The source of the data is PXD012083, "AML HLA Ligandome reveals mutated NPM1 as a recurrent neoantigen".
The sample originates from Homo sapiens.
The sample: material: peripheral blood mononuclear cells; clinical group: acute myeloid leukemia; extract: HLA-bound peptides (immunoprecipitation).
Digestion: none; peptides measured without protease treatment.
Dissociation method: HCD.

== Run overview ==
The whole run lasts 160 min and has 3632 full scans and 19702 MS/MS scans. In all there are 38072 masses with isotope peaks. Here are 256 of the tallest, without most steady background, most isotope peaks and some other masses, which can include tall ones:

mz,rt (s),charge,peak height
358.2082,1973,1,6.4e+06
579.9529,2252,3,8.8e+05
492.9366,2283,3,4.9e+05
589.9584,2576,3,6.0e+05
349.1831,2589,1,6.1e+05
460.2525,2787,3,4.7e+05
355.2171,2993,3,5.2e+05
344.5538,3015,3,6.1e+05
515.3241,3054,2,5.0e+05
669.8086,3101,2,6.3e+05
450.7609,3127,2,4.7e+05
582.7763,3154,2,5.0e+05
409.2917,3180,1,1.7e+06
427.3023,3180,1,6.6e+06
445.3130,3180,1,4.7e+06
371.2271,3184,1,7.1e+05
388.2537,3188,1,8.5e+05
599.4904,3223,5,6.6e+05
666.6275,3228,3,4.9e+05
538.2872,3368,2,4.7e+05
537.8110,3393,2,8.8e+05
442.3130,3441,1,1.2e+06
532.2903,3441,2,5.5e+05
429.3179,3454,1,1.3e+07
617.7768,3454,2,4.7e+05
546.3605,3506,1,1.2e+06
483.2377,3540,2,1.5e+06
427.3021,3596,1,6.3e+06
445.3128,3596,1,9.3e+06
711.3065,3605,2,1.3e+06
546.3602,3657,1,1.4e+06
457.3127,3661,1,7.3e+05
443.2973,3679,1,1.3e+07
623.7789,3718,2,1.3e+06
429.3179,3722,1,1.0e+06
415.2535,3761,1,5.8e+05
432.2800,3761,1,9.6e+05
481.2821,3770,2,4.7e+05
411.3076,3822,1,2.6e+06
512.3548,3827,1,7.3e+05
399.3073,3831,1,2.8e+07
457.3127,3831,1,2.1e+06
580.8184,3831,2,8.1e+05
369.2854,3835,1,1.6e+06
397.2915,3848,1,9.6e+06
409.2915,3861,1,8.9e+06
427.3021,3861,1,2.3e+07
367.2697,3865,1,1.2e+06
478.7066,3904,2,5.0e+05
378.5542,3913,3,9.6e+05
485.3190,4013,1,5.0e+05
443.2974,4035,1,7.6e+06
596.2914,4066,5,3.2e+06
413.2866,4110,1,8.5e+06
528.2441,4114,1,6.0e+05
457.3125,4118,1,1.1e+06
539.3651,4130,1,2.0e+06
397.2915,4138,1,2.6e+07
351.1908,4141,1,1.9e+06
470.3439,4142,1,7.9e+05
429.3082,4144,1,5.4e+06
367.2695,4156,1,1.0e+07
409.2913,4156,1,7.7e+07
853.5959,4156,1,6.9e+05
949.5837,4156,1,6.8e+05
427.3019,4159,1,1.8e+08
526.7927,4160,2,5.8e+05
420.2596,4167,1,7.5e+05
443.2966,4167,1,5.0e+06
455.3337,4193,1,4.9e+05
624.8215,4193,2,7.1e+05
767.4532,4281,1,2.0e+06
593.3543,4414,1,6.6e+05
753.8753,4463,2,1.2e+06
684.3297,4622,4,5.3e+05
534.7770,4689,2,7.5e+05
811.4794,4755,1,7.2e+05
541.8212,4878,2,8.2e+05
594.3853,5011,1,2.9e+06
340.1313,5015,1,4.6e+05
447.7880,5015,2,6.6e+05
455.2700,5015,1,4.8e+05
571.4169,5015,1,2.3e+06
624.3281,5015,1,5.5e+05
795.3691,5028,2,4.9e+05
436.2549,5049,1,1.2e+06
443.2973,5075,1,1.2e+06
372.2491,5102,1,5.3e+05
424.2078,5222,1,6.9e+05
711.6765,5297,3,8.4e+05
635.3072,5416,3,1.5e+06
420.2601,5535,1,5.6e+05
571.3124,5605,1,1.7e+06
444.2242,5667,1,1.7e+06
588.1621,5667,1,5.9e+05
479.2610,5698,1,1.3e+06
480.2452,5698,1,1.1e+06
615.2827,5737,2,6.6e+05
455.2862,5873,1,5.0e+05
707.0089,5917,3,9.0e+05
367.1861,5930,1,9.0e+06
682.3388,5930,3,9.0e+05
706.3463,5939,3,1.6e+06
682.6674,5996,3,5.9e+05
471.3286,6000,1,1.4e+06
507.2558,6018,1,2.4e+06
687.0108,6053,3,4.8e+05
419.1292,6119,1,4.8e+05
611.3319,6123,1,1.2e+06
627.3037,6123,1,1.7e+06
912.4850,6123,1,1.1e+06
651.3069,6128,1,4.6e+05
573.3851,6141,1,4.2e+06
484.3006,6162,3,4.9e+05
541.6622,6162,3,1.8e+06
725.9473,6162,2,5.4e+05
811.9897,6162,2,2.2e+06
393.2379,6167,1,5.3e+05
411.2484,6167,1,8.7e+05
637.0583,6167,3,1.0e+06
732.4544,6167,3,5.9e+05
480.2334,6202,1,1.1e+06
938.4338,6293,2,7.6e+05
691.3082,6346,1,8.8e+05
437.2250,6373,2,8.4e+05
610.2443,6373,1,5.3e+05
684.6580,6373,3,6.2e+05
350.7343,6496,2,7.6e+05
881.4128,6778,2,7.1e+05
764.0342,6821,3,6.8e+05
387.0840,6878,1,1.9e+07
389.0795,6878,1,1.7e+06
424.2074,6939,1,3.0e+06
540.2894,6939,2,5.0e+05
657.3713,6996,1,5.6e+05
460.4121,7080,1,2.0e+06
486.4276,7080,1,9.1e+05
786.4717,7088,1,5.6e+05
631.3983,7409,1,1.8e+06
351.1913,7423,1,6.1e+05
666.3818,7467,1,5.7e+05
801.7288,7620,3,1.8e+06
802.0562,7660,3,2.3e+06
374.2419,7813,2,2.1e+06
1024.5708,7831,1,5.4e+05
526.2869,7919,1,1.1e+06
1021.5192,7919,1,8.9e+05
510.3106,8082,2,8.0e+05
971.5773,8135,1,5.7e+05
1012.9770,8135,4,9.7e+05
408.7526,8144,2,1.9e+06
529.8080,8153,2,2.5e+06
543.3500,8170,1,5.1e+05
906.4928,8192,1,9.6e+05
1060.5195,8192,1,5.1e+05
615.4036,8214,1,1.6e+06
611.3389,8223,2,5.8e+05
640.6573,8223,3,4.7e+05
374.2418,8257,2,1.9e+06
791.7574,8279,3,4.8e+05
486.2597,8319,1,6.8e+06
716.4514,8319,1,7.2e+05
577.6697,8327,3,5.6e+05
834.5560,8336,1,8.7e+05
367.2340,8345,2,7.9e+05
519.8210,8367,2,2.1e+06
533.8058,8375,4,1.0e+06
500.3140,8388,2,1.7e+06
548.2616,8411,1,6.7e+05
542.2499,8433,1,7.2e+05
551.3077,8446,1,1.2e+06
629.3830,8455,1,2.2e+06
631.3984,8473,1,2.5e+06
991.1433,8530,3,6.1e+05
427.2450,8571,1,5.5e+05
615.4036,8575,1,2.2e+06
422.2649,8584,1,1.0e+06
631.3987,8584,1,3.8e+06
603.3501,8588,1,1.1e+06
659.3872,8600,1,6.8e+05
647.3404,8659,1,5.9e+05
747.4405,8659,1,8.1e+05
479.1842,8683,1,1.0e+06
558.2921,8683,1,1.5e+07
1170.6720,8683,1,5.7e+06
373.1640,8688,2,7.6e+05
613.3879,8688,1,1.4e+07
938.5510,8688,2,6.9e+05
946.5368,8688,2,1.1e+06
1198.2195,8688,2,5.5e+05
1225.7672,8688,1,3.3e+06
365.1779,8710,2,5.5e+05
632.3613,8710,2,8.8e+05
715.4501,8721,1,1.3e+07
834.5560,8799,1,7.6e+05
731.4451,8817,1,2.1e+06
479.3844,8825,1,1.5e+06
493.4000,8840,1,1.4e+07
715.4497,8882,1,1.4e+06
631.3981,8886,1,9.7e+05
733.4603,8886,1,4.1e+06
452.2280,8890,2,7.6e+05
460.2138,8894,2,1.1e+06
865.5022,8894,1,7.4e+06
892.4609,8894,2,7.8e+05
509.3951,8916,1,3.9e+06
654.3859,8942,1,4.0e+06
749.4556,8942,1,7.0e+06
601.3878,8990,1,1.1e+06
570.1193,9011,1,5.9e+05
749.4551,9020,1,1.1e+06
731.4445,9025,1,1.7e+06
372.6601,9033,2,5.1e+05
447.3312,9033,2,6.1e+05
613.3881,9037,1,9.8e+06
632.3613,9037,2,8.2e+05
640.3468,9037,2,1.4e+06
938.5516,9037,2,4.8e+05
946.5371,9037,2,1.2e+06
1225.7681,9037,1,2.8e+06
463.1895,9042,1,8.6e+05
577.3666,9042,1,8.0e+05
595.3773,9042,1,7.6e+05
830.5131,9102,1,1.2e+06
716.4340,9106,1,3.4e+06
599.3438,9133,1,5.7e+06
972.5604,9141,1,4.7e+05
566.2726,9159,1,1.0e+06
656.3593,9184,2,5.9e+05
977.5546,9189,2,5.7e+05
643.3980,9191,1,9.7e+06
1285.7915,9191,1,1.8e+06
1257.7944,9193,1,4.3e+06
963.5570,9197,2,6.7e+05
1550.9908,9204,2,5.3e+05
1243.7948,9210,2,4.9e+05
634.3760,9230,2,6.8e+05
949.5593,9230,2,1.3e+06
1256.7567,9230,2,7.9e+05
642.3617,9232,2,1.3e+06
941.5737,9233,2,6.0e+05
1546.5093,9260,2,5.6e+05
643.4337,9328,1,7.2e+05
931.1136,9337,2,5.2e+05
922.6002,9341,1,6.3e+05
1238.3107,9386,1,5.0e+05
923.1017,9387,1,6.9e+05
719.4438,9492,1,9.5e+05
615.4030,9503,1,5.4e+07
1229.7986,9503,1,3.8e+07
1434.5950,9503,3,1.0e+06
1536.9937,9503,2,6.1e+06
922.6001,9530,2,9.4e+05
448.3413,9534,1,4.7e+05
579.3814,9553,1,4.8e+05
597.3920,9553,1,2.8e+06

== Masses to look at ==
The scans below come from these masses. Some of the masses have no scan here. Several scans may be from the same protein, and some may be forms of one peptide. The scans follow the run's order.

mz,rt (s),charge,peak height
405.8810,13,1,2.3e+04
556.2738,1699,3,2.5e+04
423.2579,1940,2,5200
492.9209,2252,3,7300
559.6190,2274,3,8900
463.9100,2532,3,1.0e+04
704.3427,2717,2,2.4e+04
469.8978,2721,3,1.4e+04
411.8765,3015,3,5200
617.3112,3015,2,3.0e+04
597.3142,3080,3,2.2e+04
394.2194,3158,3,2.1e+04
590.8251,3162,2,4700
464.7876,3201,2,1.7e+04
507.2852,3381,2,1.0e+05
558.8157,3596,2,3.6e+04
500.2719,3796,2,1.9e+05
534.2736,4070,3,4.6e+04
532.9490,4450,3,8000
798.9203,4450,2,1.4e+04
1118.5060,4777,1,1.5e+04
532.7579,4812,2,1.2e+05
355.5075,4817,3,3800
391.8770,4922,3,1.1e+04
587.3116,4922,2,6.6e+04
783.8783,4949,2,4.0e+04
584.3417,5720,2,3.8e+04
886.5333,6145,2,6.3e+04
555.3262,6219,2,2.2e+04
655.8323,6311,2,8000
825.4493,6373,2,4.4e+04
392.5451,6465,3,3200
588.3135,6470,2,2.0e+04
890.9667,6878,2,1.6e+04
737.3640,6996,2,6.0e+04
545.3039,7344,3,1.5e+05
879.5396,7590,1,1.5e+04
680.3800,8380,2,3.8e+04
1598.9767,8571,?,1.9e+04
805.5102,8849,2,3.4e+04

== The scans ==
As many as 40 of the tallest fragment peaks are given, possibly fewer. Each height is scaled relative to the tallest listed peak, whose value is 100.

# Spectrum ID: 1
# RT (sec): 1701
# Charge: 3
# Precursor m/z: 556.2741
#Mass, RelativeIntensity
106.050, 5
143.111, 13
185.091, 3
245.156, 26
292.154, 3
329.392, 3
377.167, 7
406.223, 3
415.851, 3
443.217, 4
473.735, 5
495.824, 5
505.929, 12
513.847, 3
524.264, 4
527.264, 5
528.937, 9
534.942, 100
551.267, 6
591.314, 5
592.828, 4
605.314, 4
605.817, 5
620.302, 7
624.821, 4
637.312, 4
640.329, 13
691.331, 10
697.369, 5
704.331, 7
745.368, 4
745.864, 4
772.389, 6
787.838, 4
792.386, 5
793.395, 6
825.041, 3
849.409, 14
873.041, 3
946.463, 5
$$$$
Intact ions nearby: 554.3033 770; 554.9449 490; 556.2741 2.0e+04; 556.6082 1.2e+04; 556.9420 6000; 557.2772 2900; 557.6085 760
Annotated peaks: 106.050 y1; 377.167 y4; 620.302 y6; 792.386 y8; 849.409 y9; 946.463 y10; 473.735 y10^2+; 524.264 b10^2+; 443.217 b3-17; 704.331 b6-17; 637.312 b12-17^2+; 772.389 b15-18^2+; 534.942 precursor-64^3+
Likeliest peptide: RRM(ox)FGGPGTASRPSSS 90%

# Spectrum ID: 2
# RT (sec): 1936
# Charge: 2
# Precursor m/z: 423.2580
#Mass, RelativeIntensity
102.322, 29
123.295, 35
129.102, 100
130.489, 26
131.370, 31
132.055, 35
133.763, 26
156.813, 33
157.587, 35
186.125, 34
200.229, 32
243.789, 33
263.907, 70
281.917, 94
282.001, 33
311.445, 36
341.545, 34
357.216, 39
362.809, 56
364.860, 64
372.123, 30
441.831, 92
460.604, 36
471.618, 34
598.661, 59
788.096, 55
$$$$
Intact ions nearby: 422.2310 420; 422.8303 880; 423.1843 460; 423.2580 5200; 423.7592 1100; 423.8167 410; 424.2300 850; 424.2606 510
Annotated peaks: nothing assigned
Likeliest peptide: unassigned

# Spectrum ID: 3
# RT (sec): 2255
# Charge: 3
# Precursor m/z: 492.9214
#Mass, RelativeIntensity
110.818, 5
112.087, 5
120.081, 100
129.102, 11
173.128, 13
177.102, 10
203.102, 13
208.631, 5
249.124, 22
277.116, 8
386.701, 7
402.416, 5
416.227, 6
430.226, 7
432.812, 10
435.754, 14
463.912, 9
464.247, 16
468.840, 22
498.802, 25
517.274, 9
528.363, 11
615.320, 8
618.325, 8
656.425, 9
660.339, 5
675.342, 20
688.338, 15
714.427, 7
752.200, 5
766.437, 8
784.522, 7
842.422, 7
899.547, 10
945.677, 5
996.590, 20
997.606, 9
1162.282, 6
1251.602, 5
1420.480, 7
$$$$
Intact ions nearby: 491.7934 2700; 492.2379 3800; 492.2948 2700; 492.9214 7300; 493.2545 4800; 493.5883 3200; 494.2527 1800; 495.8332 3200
Annotated peaks: 203.102 y2; 517.274 y5; 618.325 y6; 675.342 y7; 386.701 y8^2+; 430.226 b8^2+; 688.338 b6-17; 842.422 b8-17; 416.227 internal-TASR; 112.087 imm R-17; 120.081 imm F
Likeliest peptide: RRMFGGPGTASRPS 90%

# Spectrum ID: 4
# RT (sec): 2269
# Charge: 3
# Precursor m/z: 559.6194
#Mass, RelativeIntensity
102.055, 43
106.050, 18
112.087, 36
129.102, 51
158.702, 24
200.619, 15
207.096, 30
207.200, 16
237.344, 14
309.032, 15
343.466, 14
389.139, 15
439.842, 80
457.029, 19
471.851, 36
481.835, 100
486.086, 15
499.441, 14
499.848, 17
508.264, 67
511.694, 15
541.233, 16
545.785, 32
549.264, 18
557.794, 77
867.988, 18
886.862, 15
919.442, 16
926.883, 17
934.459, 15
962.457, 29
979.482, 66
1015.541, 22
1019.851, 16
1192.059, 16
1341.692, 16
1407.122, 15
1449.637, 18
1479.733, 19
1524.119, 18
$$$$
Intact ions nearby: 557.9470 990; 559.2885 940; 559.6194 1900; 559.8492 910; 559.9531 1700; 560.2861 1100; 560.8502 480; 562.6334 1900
Annotated peaks: 106.050 y1; 207.096 y2; 962.457 y9; 508.264 b9^2+; 557.794 b10^2+; 1341.692 b12; 102.055 imm E; 112.087 imm R-17
Likeliest peptide: KTVETRDGQVINETS 90%

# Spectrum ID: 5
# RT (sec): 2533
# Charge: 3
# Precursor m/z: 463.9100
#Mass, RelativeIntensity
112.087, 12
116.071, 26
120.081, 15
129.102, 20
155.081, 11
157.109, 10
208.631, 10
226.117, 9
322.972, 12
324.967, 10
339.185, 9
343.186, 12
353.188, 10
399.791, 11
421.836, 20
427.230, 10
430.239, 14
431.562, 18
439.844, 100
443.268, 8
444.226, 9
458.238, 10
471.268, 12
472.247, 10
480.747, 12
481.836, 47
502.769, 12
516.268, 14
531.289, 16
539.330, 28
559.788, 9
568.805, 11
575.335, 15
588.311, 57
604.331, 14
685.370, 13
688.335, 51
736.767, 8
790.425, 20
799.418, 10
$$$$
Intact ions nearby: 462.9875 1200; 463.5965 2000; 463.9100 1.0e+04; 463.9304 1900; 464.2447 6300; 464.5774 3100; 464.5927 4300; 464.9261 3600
Against scan 3, the neutral mass is about 87.03 Da lighter. Moved by the same mass, divided by the ion's charge: that scan's y2 to 116.071 (y1 here), y5 to 430.239 (y4 here), y6 to 531.289 (y5 here), y7 to 588.311 (y6 here), y8^2+ to 343.186 (y7^2+ here).
Annotated peaks: 116.071 y1; 430.239 y4; 531.289 y5; 588.311 y6; 685.370 y7; 343.186 y7^2+; 799.418 y9; 157.109 b2^2+; 353.188 b6^2+; 480.747 b9^2+; 516.268 b10^2+; 559.788 b11^2+; 427.230 b3-17; 688.335 b6-17; 458.238 precursor-17^3+; 112.087 imm R-17; 120.081 imm F
Likeliest peptide: RRMFGGPGTASRP 99%

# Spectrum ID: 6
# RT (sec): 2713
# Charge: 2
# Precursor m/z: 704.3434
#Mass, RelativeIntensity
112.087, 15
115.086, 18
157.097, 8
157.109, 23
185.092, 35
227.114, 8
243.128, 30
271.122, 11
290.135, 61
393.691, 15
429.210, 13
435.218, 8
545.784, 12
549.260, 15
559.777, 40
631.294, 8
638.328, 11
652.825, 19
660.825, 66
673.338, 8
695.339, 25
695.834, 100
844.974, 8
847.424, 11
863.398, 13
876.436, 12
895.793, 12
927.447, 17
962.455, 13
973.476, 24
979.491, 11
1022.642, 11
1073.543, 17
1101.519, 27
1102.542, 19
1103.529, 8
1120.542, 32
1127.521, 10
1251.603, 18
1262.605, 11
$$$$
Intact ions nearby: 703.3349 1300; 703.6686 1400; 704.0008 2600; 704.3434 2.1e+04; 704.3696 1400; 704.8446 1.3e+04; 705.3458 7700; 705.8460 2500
Annotated peaks: 290.135 y3; 973.476 y11; 1120.542 y12; 435.218 b3; 549.260 b5; 962.455 b10; 559.777 b11^2+; 429.210 y4-17; 1102.542 y12-18; 1103.529 y12-17; 271.122 b2-17; 393.691 b8-18^2+; 1101.519 b11-17; 695.339 precursor-18^2+; 695.834 precursor-17^2+; 157.097 internal-PS-28; 185.092 internal-PS; 112.087 imm R-17
Likeliest peptide: RMFGGPGTASRPSS 90%

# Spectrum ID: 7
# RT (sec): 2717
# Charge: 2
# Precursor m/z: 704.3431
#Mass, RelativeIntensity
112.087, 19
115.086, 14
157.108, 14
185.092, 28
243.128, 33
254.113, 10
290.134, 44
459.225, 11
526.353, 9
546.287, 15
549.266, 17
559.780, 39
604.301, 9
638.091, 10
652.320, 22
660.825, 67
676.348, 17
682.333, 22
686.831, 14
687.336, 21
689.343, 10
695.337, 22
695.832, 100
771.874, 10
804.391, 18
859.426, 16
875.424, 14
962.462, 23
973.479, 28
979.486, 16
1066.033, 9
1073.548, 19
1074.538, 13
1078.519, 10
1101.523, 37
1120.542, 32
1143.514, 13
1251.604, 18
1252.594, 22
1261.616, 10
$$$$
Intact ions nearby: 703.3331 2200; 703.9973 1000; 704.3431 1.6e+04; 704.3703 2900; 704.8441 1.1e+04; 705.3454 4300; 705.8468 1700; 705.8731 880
The same precursor as scan 6 and at about the same time. The peaks in common include scan 6's b5, b10, b11^2+, y3, y11 and y12.
Annotated peaks: 290.134 y3; 604.301 y6; 859.426 y9; 973.479 y11; 1120.542 y12; 1251.604 y13; 549.266 b5; 804.391 b8; 875.424 b9; 962.462 b10; 559.780 b11^2+; 687.336 y7-18; 1101.523 b11-17; 695.337 precursor-18^2+; 695.832 precursor-17^2+; 185.092 internal-PS; 112.087 imm R-17
Likeliest peptide: RMFGGPGTASRPSS 99%

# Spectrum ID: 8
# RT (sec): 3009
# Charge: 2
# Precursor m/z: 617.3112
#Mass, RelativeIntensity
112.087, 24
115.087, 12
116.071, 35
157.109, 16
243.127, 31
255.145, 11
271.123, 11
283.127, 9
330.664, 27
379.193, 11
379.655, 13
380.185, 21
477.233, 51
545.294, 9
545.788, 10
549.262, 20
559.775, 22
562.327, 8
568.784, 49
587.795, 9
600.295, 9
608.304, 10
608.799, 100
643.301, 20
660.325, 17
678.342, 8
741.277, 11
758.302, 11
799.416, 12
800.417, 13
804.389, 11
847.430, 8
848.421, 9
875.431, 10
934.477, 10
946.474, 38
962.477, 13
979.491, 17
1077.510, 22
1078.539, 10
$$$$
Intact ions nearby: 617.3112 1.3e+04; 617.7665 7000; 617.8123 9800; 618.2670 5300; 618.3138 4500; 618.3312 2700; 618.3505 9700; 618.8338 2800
Compared with scan 7, the neutral mass is about 174.06 Da lighter. Shared peaks include scan 7's b5, b8, b9 and b11^2+. Shifted by that mass: that scan's y3 to 116.071 (y1 here), y11 to 799.416 (y9 here), y12 to 946.474 (y10 here).
Annotated peaks: 116.071 y1; 799.416 y9; 946.474 y10; 1077.510 y11; 549.262 b5; 804.389 b8; 875.431 b9; 559.775 b11^2+; 255.145 y2-17; 271.123 b2-17; 847.430 a9; 608.304 precursor-18^2+; 608.799 precursor-17^2+; 112.087 imm R-17; 800.417 y9 isotope
Likeliest peptide: RMFGGPGTASRP 99%

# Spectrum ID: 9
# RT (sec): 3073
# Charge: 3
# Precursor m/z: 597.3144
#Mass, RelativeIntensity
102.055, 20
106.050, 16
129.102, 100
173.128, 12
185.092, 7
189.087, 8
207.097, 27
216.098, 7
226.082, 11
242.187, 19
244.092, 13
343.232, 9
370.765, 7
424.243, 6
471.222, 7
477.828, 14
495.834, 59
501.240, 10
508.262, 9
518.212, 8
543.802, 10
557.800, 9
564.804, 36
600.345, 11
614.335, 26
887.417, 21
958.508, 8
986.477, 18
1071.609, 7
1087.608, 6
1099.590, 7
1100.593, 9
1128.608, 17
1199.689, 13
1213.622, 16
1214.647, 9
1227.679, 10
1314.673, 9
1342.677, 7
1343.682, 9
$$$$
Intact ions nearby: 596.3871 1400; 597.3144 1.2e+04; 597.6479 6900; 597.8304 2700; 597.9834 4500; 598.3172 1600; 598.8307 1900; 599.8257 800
Compared with scan 4, the neutral mass is about 113.09 Da heavier. Shared peaks include scan 4's y1 and y2. Shifted by that mass, divided by the ion's charge: scan 4's b9^2+ to 564.804 (b10^2+ here), b10^2+ to 614.335 (b11^2+ here).
Annotated peaks: 106.050 y1; 207.097 y2; 242.187 b2; 343.232 b3; 1128.608 b10; 564.804 b10^2+; 1227.679 b11; 614.335 b11^2+; 189.087 y2-18; 102.055 imm E
Likeliest peptide: IKTVETRDGQVINETS 90%

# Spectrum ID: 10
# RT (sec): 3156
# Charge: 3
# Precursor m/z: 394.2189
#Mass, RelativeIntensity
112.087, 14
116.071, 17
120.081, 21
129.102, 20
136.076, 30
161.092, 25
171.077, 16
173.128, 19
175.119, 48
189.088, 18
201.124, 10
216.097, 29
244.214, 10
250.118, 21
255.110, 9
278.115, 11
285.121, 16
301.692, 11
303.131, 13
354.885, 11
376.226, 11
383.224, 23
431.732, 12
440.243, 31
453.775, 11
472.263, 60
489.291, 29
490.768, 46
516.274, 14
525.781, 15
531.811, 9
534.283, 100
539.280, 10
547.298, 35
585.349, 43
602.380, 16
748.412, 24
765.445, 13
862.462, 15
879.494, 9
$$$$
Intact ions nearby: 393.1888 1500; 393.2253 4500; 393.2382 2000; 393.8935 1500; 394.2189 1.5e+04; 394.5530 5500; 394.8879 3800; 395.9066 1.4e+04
Annotated peaks: 175.119 y1; 489.291 y4; 602.380 y5; 301.692 y5^2+; 765.445 y6; 383.224 y6^2+; 879.494 y7; 440.243 y7^2+; 490.768 y8^2+; 534.283 y9^2+; 201.124 b2; 472.263 y4-17; 585.349 y5-17; 748.412 y6-17; 862.462 y7-17; 431.732 y7-17^2+; 173.128 a2; 161.092 internal-ST-28; 171.077 internal-ST-18; 189.088 internal-ST; 216.097 internal-TN; 250.118 internal-NY-28; 278.115 internal-NY; 285.121 internal-STN-18; 303.131 internal-STN; 112.087 imm R-17; 136.076 imm Y
Likeliest peptide: LSTNYLGTRR 99%

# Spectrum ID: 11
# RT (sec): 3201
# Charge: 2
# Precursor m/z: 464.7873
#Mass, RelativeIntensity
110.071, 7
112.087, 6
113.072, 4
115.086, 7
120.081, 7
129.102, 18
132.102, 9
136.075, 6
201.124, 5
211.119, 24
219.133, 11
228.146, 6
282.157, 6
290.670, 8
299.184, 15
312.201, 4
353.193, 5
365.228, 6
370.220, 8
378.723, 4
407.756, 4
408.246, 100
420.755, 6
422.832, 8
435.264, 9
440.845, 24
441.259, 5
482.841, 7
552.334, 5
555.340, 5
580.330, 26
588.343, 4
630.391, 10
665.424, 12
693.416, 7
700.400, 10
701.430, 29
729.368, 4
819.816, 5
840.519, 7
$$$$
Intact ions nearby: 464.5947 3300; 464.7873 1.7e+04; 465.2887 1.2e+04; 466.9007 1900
Annotated peaks: 132.102 y1; 219.133 y2; 630.391 y6; 701.430 y7; 228.146 b2; 299.184 b3; 370.220 b4; 441.259 b5; 201.124 y2-18; 420.755 y8-17^2+; 211.119 b2-17; 282.157 b3-17; 353.193 b4-17; 580.330 b6-17; 290.670 b6-17^2+; 693.416 b7-17; 112.087 imm R-17
Likeliest peptide: ARAAARLSL 99%

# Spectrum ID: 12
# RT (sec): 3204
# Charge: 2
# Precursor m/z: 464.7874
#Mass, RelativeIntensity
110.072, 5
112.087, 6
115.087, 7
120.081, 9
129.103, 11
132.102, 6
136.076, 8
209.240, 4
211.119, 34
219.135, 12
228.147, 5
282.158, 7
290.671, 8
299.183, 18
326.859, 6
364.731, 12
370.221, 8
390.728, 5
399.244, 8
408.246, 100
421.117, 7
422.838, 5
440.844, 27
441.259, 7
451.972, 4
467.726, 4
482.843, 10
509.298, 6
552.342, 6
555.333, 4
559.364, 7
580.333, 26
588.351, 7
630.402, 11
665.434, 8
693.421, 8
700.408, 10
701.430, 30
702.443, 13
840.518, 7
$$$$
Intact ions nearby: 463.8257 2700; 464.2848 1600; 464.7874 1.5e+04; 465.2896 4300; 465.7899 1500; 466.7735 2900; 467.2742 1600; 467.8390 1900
Same precursor as scan 11 and at about the same time. The peaks in common include that scan's b2, b3, b4, b5, y1, y2, y6 and y7.
Annotated peaks: 132.102 y1; 219.135 y2; 559.364 y5; 630.402 y6; 701.430 y7; 228.147 b2; 299.183 b3; 370.221 b4; 441.259 b5; 399.244 b8^2+; 840.518 y8-17; 211.119 b2-17; 282.158 b3-17; 580.333 b6-17; 290.671 b6-17^2+; 693.421 b7-17; 390.728 b8-17^2+; 112.087 imm R-17
Likeliest peptide: ARAAARLSL 99%

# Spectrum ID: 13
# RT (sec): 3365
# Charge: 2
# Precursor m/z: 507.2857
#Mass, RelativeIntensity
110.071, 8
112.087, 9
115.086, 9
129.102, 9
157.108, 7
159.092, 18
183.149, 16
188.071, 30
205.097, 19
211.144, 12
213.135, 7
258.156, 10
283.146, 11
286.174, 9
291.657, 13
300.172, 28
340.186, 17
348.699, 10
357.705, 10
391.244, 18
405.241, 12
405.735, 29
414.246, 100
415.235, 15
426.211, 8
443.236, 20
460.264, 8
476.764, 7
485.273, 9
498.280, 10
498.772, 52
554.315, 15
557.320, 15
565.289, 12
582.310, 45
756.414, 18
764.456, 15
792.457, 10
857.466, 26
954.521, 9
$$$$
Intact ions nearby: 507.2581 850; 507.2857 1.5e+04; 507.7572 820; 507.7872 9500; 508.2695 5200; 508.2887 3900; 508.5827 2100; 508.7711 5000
Annotated peaks: 205.097 y1; 415.235 y3; 286.174 y4^2+; 756.414 y6; 857.466 y7; 258.156 b2; 443.236 b4; 300.172 b5^2+; 348.699 b6^2+; 405.241 b7^2+; 554.315 y4-17; 426.211 b4-17; 582.310 b5-17; 291.657 b5-17^2+; 340.186 b6-17^2+; 792.457 b7-17; 498.280 precursor-18^2+; 498.772 precursor-17^2+; 183.149 internal-PL-28; 211.144 internal-PL; 112.087 imm R-17; 159.092 imm W
Likeliest peptide: RTGQRPLW 99%

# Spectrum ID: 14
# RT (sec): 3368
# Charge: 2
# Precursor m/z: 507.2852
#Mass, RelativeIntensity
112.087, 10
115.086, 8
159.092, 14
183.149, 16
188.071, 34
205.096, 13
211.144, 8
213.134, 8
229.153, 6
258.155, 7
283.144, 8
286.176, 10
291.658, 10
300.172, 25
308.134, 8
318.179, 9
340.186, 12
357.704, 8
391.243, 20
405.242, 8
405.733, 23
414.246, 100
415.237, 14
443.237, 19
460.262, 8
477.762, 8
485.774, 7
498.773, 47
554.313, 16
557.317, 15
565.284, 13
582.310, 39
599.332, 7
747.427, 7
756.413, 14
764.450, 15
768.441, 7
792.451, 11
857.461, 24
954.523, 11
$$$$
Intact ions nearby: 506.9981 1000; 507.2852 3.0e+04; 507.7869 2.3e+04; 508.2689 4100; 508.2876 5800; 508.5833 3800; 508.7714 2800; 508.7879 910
Same precursor as scan 13 and at about the same time. The peaks in common include scan 13's b4, b5^2+, b7^2+, y1, y3, y4^2+, y6 and y7.
Annotated peaks: 205.096 y1; 318.179 y2; 415.237 y3; 286.176 y4^2+; 756.413 y6; 857.461 y7; 258.155 b2; 443.237 b4; 599.332 b5; 300.172 b5^2+; 405.242 b7^2+; 554.313 y4-17; 582.310 b5-17; 291.658 b5-17^2+; 340.186 b6-17^2+; 792.451 b7-17; 498.773 precursor-17^2+; 183.149 internal-PL-28; 211.144 internal-PL; 112.087 imm R-17; 159.092 imm W
Likeliest peptide: RTGQRPLW 99%

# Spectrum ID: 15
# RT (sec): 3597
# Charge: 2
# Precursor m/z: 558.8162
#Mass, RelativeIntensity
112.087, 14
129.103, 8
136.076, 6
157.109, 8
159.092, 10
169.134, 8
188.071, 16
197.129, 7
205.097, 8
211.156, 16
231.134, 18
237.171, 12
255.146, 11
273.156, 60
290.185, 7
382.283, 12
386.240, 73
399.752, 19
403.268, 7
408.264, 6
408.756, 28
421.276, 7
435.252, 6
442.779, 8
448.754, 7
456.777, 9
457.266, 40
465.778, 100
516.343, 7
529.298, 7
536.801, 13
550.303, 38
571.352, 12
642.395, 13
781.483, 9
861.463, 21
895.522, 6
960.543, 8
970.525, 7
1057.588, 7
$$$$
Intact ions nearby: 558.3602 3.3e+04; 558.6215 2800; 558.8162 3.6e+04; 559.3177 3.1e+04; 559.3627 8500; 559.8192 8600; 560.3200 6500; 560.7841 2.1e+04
Annotated peaks: 205.097 y1; 861.463 y7; 960.543 y8; 571.352 b5; 642.395 b6; 399.752 b7^2+; 456.777 b8^2+; 781.483 b7-17; 895.522 b8-17; 550.303 precursor-17^2+; 112.087 imm R-17; 159.092 imm W
Likeliest peptide: RVTTIARNW 99%

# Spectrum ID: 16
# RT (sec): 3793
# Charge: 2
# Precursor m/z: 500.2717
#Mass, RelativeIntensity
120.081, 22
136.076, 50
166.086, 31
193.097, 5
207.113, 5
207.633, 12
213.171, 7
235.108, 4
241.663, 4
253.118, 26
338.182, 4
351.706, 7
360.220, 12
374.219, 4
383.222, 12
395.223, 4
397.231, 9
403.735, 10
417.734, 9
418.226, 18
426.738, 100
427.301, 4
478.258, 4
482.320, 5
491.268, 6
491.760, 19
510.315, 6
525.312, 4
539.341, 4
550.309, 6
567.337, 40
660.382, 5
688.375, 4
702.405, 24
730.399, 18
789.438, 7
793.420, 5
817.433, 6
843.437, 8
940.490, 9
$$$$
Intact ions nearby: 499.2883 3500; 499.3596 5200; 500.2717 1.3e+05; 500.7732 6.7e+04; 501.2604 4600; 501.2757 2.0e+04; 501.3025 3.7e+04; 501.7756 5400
Annotated peaks: 166.086 y1; 253.118 y2; 843.437 y7; 374.219 b6^2+; 417.734 b7^2+; 235.108 y2-18; 397.231 b3-17; 510.315 b4-17; 567.337 b5-17; 730.399 b6-17; 817.433 b7-17; 491.268 precursor-18^2+; 491.760 precursor-17^2+; 120.081 imm F; 136.076 imm Y
Likeliest peptide: RTRIGYSF 90%

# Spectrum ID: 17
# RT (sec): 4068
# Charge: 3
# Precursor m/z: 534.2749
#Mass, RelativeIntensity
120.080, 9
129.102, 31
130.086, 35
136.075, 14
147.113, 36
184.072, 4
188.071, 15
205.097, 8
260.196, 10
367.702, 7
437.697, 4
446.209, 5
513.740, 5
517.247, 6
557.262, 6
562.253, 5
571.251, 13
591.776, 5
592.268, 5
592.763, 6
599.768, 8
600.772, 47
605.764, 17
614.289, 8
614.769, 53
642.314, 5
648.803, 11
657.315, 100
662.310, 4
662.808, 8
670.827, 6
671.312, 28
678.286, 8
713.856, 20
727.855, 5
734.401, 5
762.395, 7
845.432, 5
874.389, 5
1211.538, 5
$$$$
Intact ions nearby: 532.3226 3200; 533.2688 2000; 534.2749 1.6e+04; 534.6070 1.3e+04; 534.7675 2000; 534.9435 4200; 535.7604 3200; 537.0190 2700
Annotated peaks: 147.113 y1; 260.196 y2; 678.286 b5; 446.209 b7^2+; 571.251 b9^2+; 614.769 b10^2+; 671.312 b11^2+; 727.855 b12^2+; 129.102 y1-18; 130.086 y1-17; 713.856 y12-18^2+; 874.389 b7-17; 437.697 b7-17^2+; 562.253 b9-18^2+; 605.764 b10-18^2+; 662.310 b11-18^2+; 662.808 b11-17^2+; 136.075 imm Y
Likeliest peptide: RENYDRGYSSLLK 99%

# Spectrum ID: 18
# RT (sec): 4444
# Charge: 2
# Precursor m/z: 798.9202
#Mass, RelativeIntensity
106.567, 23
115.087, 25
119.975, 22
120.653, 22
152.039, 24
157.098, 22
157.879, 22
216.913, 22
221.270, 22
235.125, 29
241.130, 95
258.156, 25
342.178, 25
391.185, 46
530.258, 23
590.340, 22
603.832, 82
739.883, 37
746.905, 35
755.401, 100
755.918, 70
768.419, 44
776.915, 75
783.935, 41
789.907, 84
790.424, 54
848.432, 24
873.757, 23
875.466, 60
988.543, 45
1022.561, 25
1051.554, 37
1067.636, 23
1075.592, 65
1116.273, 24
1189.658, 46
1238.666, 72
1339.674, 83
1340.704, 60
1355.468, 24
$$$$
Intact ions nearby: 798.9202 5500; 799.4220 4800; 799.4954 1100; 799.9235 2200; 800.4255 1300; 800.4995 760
Annotated peaks: 391.185 y4; 875.466 y9; 988.543 y10; 1075.592 y11; 1339.674 y13; 258.156 b2; 603.832 b11^2+; 530.258 y5-17; 739.883 y14-17^2+; 241.130 b2-17; 342.178 b3-17; 848.432 b8-18; 789.907 precursor-18^2+
Likeliest peptide: TRTYSLGSALRPSTS 90%

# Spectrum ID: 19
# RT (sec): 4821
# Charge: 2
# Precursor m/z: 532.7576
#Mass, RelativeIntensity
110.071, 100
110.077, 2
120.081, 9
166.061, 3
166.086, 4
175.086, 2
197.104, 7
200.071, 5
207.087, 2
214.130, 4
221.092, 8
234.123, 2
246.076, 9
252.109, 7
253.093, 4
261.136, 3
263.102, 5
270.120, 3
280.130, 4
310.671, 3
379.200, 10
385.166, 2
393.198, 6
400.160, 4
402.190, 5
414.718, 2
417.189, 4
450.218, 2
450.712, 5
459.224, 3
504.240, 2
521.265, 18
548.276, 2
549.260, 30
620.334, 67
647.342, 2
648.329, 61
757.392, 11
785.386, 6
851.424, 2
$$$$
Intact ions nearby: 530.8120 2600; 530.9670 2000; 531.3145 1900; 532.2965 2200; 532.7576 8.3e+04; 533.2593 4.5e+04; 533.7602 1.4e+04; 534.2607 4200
Annotated peaks: 166.086 y1; 280.130 y2; 417.189 y3; 214.130 b2; 402.190 b4; 549.260 b5; 648.329 b6; 785.386 b7; 393.198 b7^2+; 450.218 b8^2+; 263.102 y2-17; 400.160 y3-17; 197.104 b2-17; 385.166 b4-17; 521.265 a5; 620.334 a6; 757.392 a7; 252.109 internal-HN; 110.071 imm H; 120.081 imm F
Likeliest peptide: GRMGFVHNF 99%

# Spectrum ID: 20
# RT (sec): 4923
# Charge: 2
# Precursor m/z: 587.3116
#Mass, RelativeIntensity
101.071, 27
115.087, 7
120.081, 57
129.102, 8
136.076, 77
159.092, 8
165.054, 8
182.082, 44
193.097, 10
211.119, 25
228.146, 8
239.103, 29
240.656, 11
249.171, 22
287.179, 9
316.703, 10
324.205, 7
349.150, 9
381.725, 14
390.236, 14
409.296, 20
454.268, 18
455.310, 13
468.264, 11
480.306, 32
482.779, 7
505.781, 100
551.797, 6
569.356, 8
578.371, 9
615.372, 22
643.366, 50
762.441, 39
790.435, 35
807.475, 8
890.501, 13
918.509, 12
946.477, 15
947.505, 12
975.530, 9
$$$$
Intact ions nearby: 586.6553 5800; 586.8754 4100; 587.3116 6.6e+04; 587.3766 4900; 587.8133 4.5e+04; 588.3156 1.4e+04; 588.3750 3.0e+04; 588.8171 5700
Annotated peaks: 182.082 y1; 239.103 y2; 946.477 y7; 551.797 y8^2+; 228.146 b2; 249.171 b4^2+; 807.475 b6; 468.264 b7^2+; 349.150 y3-18; 211.119 b2-17; 324.205 b3-17; 480.306 b4-17; 240.656 b4-17^2+; 643.366 b5-17; 790.435 b6-17; 918.509 b7-17; 975.530 b8-17; 101.071 imm Q; 120.081 imm F; 136.076 imm Y
Likeliest peptide: ARLRYFQGY 99%

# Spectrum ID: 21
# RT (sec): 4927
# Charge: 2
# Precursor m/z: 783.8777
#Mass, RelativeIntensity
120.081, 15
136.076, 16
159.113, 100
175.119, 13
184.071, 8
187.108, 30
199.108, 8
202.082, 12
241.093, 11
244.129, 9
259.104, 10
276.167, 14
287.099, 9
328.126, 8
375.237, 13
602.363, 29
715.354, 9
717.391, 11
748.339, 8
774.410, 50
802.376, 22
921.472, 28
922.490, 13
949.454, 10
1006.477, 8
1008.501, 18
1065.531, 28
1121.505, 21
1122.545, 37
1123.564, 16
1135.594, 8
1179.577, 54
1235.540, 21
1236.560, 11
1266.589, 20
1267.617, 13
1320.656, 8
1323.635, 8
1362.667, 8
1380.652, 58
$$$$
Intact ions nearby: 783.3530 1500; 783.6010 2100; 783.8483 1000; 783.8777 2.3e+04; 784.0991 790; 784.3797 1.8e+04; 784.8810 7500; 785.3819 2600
Annotated peaks: nothing assigned
Likeliest peptide: no confident match

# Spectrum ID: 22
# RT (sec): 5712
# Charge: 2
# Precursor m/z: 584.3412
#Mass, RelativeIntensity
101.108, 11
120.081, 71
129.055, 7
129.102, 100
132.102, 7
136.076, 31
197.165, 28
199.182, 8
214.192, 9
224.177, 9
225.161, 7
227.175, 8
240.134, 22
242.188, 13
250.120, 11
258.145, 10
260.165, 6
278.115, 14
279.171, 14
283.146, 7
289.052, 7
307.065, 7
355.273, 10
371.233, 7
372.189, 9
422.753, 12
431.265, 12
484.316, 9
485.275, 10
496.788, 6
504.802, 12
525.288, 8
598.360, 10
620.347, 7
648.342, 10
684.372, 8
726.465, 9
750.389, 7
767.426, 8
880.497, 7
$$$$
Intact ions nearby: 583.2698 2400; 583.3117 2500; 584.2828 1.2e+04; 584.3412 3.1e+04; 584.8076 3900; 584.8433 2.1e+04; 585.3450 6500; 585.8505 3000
Annotated peaks: 132.102 y1; 279.171 y2; 684.372 y5; 242.188 b2; 355.273 b3; 484.316 b4; 726.465 b6; 224.177 b2-18; 225.161 b2-17; 101.108 a1; 214.192 a2; 371.233 internal-IEK; 372.189 internal-EKN; 485.275 internal-IEKN; 120.081 imm F; 136.076 imm Y
Likeliest peptide: KLIEKNYFL 99%

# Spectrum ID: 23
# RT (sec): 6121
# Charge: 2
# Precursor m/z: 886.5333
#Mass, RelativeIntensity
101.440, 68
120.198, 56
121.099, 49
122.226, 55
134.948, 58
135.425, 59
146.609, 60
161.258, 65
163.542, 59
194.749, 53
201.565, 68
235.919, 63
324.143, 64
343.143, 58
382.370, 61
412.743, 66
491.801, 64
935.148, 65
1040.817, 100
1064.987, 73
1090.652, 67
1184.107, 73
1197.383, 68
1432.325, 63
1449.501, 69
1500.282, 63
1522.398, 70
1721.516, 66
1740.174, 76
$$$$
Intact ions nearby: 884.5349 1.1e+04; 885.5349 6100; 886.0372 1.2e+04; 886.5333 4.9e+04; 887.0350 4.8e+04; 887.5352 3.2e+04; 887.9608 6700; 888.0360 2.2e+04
Annotated peaks: nothing assigned
Likeliest peptide: no peptide assigned

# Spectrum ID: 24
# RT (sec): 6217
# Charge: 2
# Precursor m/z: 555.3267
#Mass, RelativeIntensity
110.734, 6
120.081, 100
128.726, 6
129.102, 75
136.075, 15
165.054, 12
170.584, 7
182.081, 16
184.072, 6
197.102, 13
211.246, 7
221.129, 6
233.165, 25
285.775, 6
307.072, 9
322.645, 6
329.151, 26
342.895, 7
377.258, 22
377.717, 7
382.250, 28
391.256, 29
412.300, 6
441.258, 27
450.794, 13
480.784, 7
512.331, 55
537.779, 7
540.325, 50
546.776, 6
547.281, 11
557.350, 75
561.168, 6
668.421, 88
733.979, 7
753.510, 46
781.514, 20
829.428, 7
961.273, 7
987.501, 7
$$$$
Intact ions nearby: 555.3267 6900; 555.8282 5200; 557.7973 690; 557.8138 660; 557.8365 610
Annotated peaks: 182.081 y1; 329.151 y2; 441.258 b4; 540.325 b5; 668.421 b6; 391.256 b7^2+; 197.102 b2-17; 382.250 b7-18^2+; 512.331 a5; 120.081 imm F; 136.075 imm Y
Likeliest peptide: GRLNVKLFY 99%

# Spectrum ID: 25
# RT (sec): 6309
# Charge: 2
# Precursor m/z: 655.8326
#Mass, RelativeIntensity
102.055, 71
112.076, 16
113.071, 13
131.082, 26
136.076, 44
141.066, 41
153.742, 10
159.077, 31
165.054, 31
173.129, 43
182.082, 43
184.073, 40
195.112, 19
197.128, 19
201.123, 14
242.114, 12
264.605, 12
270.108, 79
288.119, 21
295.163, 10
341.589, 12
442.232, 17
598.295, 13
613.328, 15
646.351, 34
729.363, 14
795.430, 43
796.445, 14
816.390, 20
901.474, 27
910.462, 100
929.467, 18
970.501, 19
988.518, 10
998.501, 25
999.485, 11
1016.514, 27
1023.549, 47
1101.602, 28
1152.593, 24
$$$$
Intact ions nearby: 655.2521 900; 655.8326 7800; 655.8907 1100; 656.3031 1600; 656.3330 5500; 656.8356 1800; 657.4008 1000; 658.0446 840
Annotated peaks: 182.082 y1; 295.163 y2; 795.430 y7; 910.462 y8; 1023.549 y9; 1152.593 y10; 159.077 b2; 288.119 b3; 729.363 b7; 816.390 b8; 929.467 b9; 1016.514 b10; 141.066 b2-18; 270.108 b3-18; 998.501 b10-18; 999.485 b10-17; 131.082 a2; 901.474 a9; 173.129 internal-SI-28; 201.123 internal-SI; 102.055 imm E; 136.076 imm Y
Likeliest peptide: GTEIDGRSISLY 99%

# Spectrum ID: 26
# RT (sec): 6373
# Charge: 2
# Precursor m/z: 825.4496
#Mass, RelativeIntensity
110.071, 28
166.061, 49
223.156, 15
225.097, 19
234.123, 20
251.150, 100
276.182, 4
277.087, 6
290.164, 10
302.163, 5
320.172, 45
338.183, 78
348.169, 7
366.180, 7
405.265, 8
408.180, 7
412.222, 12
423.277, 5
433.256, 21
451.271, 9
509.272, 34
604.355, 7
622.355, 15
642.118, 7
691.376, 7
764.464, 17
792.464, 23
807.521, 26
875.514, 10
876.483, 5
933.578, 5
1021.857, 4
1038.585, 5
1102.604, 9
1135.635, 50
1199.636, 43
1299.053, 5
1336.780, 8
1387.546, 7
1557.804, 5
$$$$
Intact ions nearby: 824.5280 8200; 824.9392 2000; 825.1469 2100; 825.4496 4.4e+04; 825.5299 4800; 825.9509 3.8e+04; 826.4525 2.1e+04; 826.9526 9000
Annotated peaks: 408.180 y3; 691.376 y6; 876.483 y8; 1199.636 y11; 251.150 b2; 338.183 b3; 451.271 b4; 1038.585 y10-64; 1135.635 y11-64; 320.172 b3-18; 433.256 b4-18; 223.156 a2; 225.097 internal-HS; 277.087 internal-M(ox)E; 412.222 internal-PEGK; 509.272 internal-PPEGK; 622.355 internal-PPEGKL; 110.071 imm H
Likeliest peptide: IHSLPPEGKLGIM(ox)EL 90%

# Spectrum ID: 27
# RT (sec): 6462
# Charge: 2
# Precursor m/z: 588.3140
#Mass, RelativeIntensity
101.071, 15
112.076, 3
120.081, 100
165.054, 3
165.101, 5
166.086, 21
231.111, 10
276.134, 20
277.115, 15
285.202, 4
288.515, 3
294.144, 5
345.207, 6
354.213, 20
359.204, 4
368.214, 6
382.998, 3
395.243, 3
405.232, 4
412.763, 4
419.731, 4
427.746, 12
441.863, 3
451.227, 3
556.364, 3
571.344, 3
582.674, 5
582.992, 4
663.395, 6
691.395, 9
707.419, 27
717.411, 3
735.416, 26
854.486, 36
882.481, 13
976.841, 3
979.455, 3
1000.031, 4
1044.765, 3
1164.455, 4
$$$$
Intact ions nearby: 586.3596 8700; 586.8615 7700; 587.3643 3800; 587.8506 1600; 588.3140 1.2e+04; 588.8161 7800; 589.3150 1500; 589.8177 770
Annotated peaks: 166.086 y1; 294.144 y2; 285.202 b2; 735.416 b6; 368.214 b6^2+; 882.481 b7; 276.134 y2-18; 277.115 y2-17; 717.411 b6-18; 359.204 b6-18^2+; 707.419 a6; 854.486 a7; 101.071 imm Q; 120.081 imm F
Likeliest peptide: KRTTTFFQF 98%

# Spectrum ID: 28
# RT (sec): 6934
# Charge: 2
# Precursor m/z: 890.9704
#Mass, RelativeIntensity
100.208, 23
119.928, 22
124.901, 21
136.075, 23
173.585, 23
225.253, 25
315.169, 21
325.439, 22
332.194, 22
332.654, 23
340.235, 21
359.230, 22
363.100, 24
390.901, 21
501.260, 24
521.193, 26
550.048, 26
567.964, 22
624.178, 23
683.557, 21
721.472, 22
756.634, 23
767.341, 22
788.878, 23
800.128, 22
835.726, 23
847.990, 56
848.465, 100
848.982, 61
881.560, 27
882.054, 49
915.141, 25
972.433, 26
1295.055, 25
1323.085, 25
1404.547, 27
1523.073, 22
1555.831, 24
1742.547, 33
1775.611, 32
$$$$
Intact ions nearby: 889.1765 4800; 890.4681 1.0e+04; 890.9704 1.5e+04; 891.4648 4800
Annotated peaks: nothing assigned
Likeliest peptide: no confident match

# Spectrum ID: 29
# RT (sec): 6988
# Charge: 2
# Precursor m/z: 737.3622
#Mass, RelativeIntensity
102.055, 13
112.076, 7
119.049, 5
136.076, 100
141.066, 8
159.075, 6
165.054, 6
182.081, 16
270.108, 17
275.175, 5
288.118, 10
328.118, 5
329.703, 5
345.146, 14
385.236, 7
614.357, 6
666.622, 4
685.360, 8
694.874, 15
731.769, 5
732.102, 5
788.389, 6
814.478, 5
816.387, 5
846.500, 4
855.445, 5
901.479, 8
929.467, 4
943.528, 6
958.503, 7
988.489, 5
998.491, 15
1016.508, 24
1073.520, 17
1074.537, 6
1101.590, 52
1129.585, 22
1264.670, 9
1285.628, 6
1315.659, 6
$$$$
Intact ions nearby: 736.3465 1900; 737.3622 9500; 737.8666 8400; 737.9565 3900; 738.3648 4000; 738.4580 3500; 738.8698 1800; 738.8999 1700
Compared with scan 25, the neutral mass is about 163.06 Da heavier. The peaks in common include that scan's b2, b3, b8, b9, b10 and y1. Shifted by that mass: scan 25's y7 to 958.503 (y8 here), y8 to 1073.520 (y9 here), y10 to 1315.659 (y11 here).
Annotated peaks: 182.081 y1; 345.146 y2; 901.479 y7; 958.503 y8; 1073.520 y9; 1315.659 y11; 159.075 b2; 288.118 b3; 816.387 b8; 929.467 b9; 1016.508 b10; 1129.585 b11; 141.066 b2-18; 270.108 b3-18; 998.491 b10-18; 788.389 a8; 1101.590 a11; 102.055 imm E; 136.076 imm Y
Likeliest peptide: GTEIDGRSISLYY 99%

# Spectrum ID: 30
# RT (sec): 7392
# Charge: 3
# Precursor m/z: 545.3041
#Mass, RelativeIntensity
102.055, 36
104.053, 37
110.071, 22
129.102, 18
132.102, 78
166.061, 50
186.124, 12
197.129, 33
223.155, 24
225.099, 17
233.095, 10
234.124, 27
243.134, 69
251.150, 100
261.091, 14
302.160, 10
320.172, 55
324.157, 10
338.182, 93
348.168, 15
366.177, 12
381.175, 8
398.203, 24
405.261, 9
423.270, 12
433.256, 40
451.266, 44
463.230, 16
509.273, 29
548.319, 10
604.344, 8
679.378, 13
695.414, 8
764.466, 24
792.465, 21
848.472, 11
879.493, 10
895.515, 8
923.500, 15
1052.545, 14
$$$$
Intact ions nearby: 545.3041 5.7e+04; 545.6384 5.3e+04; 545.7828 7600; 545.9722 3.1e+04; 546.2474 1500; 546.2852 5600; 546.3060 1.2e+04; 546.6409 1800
Relative to scan 26, this peptide measures about 15.99 Da lighter. Shared peaks include scan 26's b2, b3 and b4.
Annotated peaks: 132.102 y1; 251.150 b2; 338.182 b3; 451.266 b4; 548.319 b5; 243.134 y2-18; 320.172 b3-18; 433.256 b4-18; 223.155 a2; 423.270 a4; 186.124 internal-GK; 225.099 internal-HS; 233.095 internal-ME-28; 261.091 internal-ME; 324.157 internal-PPE; 381.175 internal-PPEG; 509.273 internal-PPEGK; 102.055 imm E; 104.053 imm M; 110.071 imm H
Likeliest peptide: IHSLPPEGKLGIMEL 90%

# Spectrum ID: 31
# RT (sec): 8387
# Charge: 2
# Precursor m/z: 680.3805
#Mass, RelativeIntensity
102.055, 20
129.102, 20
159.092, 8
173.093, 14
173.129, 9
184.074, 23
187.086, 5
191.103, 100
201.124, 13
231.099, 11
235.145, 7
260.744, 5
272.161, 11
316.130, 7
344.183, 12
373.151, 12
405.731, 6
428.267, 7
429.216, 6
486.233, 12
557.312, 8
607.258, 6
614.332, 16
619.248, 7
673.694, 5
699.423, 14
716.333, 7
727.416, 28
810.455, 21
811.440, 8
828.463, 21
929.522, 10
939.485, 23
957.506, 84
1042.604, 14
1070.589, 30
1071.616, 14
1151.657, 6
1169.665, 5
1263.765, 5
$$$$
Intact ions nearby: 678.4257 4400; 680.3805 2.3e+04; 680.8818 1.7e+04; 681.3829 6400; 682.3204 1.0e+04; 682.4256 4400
Annotated peaks: 191.103 y2; 428.267 b3; 557.312 b4; 614.332 b5; 727.416 b6; 828.463 b7; 957.506 b8; 1070.589 b9; 1169.665 b10; 173.093 y2-18; 272.161 y3-18; 810.455 b7-18; 811.440 b7-17; 405.731 b7-18^2+; 1151.657 b10-18; 699.423 a6; 173.129 internal-VT-28; 201.124 internal-VT; 231.099 internal-TE; 316.130 internal-WE; 344.183 internal-LTE; 373.151 internal-WEG; 429.216 internal-LWE; 486.233 internal-LWEG; 102.055 imm E; 159.092 imm W
Likeliest peptide: KLWEGLTELVTA 99%

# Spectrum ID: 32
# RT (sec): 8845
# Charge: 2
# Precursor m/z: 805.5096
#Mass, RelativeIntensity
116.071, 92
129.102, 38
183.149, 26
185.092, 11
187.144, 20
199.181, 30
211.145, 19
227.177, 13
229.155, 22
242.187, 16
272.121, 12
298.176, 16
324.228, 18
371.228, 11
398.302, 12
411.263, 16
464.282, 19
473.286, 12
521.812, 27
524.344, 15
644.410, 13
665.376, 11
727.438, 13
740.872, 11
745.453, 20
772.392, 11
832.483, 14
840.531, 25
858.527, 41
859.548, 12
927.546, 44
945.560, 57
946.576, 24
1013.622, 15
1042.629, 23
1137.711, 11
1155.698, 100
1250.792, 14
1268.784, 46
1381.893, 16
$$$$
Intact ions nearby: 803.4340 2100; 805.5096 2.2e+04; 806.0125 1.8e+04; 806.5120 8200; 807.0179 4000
Annotated peaks: 116.071 y1; 229.155 y2; 242.187 b2; 644.410 b6; 745.453 b7; 858.527 b8; 945.560 b9; 473.286 b9^2+; 1042.629 b10; 521.812 b10^2+; 1155.698 b11; 1268.784 b12; 1381.893 b13; 211.145 y2-18; 324.228 y3-18; 727.438 b7-18; 840.531 b8-18; 927.546 b9-18; 464.282 b9-18^2+; 1250.792 b12-18; 185.092 internal-SP; 199.181 internal-LL-28; 227.177 internal-LL; 298.176 internal-ISP; 411.263 internal-ISPL
Likeliest peptide: IKTISTTISPLLLIP 99%

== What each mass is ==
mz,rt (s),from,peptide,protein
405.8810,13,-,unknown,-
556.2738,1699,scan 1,RRM(ox)FGGPGTASRPSSS,VIM
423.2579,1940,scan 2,unknown,-
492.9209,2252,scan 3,RRMFGGPGTASRPS,VIM
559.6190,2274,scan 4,KTVETRDGQVINETS,VIM
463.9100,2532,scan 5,RRMFGGPGTASRP,VIM
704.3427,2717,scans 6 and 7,RMFGGPGTASRPSS,VIM
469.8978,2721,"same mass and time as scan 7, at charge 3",RMFGGPGTASRPSS,VIM
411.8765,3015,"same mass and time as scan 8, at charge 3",RMFGGPGTASRP,VIM
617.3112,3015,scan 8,RMFGGPGTASRP,VIM
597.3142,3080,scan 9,IKTVETRDGQVINETS,VIM
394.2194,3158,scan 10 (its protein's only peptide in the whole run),LSTNYLGTRR,LETMD1 (rests on one peptide)
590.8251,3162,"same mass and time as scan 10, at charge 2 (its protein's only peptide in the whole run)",LSTNYLGTRR,LETMD1 (rests on one peptide)
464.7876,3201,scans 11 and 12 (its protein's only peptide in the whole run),ARAAARLSL,GP1BB (rests on one peptide)
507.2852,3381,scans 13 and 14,RTGQRPLW,CISH
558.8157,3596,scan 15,RVTTIARNW,SEC23A (or a close relative)
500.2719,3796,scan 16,RTRIGYSF,UTP6
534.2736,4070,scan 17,RENYDRGYSSLLK,DDX5
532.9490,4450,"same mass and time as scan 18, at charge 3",TRTYSLGSALRPSTS,VIM
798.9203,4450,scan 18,TRTYSLGSALRPSTS,VIM
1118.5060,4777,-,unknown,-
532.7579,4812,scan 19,GRMGFVHNF,RASGRP2
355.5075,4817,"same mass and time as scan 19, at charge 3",GRMGFVHNF,RASGRP2
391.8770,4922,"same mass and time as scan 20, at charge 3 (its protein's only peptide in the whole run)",ARLRYFQGY,LTC4S (rests on one peptide)
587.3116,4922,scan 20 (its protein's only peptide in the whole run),ARLRYFQGY,LTC4S (rests on one peptide)
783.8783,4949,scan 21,unknown,-
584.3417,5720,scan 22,KLIEKNYFL,DDX18
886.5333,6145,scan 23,unknown,-
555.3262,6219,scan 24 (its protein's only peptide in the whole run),GRLNVKLFY,TC2N (rests on one peptide)
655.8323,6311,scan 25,GTEIDGRSISLY,NCL
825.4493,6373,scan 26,IHSLPPEGKLGIM(ox)EL,COX8A
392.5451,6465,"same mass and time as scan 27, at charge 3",KRTTTFFQF,DDX18
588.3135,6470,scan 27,KRTTTFFQF,DDX18
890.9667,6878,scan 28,unknown,-
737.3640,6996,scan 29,GTEIDGRSISLYY,NCL
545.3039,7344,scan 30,IHSLPPEGKLGIMEL,COX8A
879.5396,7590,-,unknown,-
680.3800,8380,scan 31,KLWEGLTELVTA,RASGRP2
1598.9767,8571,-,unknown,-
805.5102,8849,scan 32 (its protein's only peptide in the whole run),IKTISTTISPLLLIP,ALOX5AP (rests on one peptide)

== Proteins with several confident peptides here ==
- Scans 1, 3, 4, 5, 6, 7, 8, 9 and 18: 8 peptides of Vimentin (VIM, P08670). These scans cover residues 12-27, 35-49 and 444-459 of its 466 residues.
- Scans 19 and 31: 2 peptides of RAS guanyl-releasing protein 2 (RASGRP2, Q7LDG7). These scans cover residues 271-282 and 493-501 of its 609 residues.
- Scans 22 and 27: 2 peptides of ATP-dependent RNA helicase DDX18 (DDX18, Q9NVP1). These scans cover residues 463-471 and 567-575 of its 670 residues.
- Scans 25 and 29: 2 peptides of Nucleolin (NCL, P19338). These scans cover residues 451-463 of its 710 residues.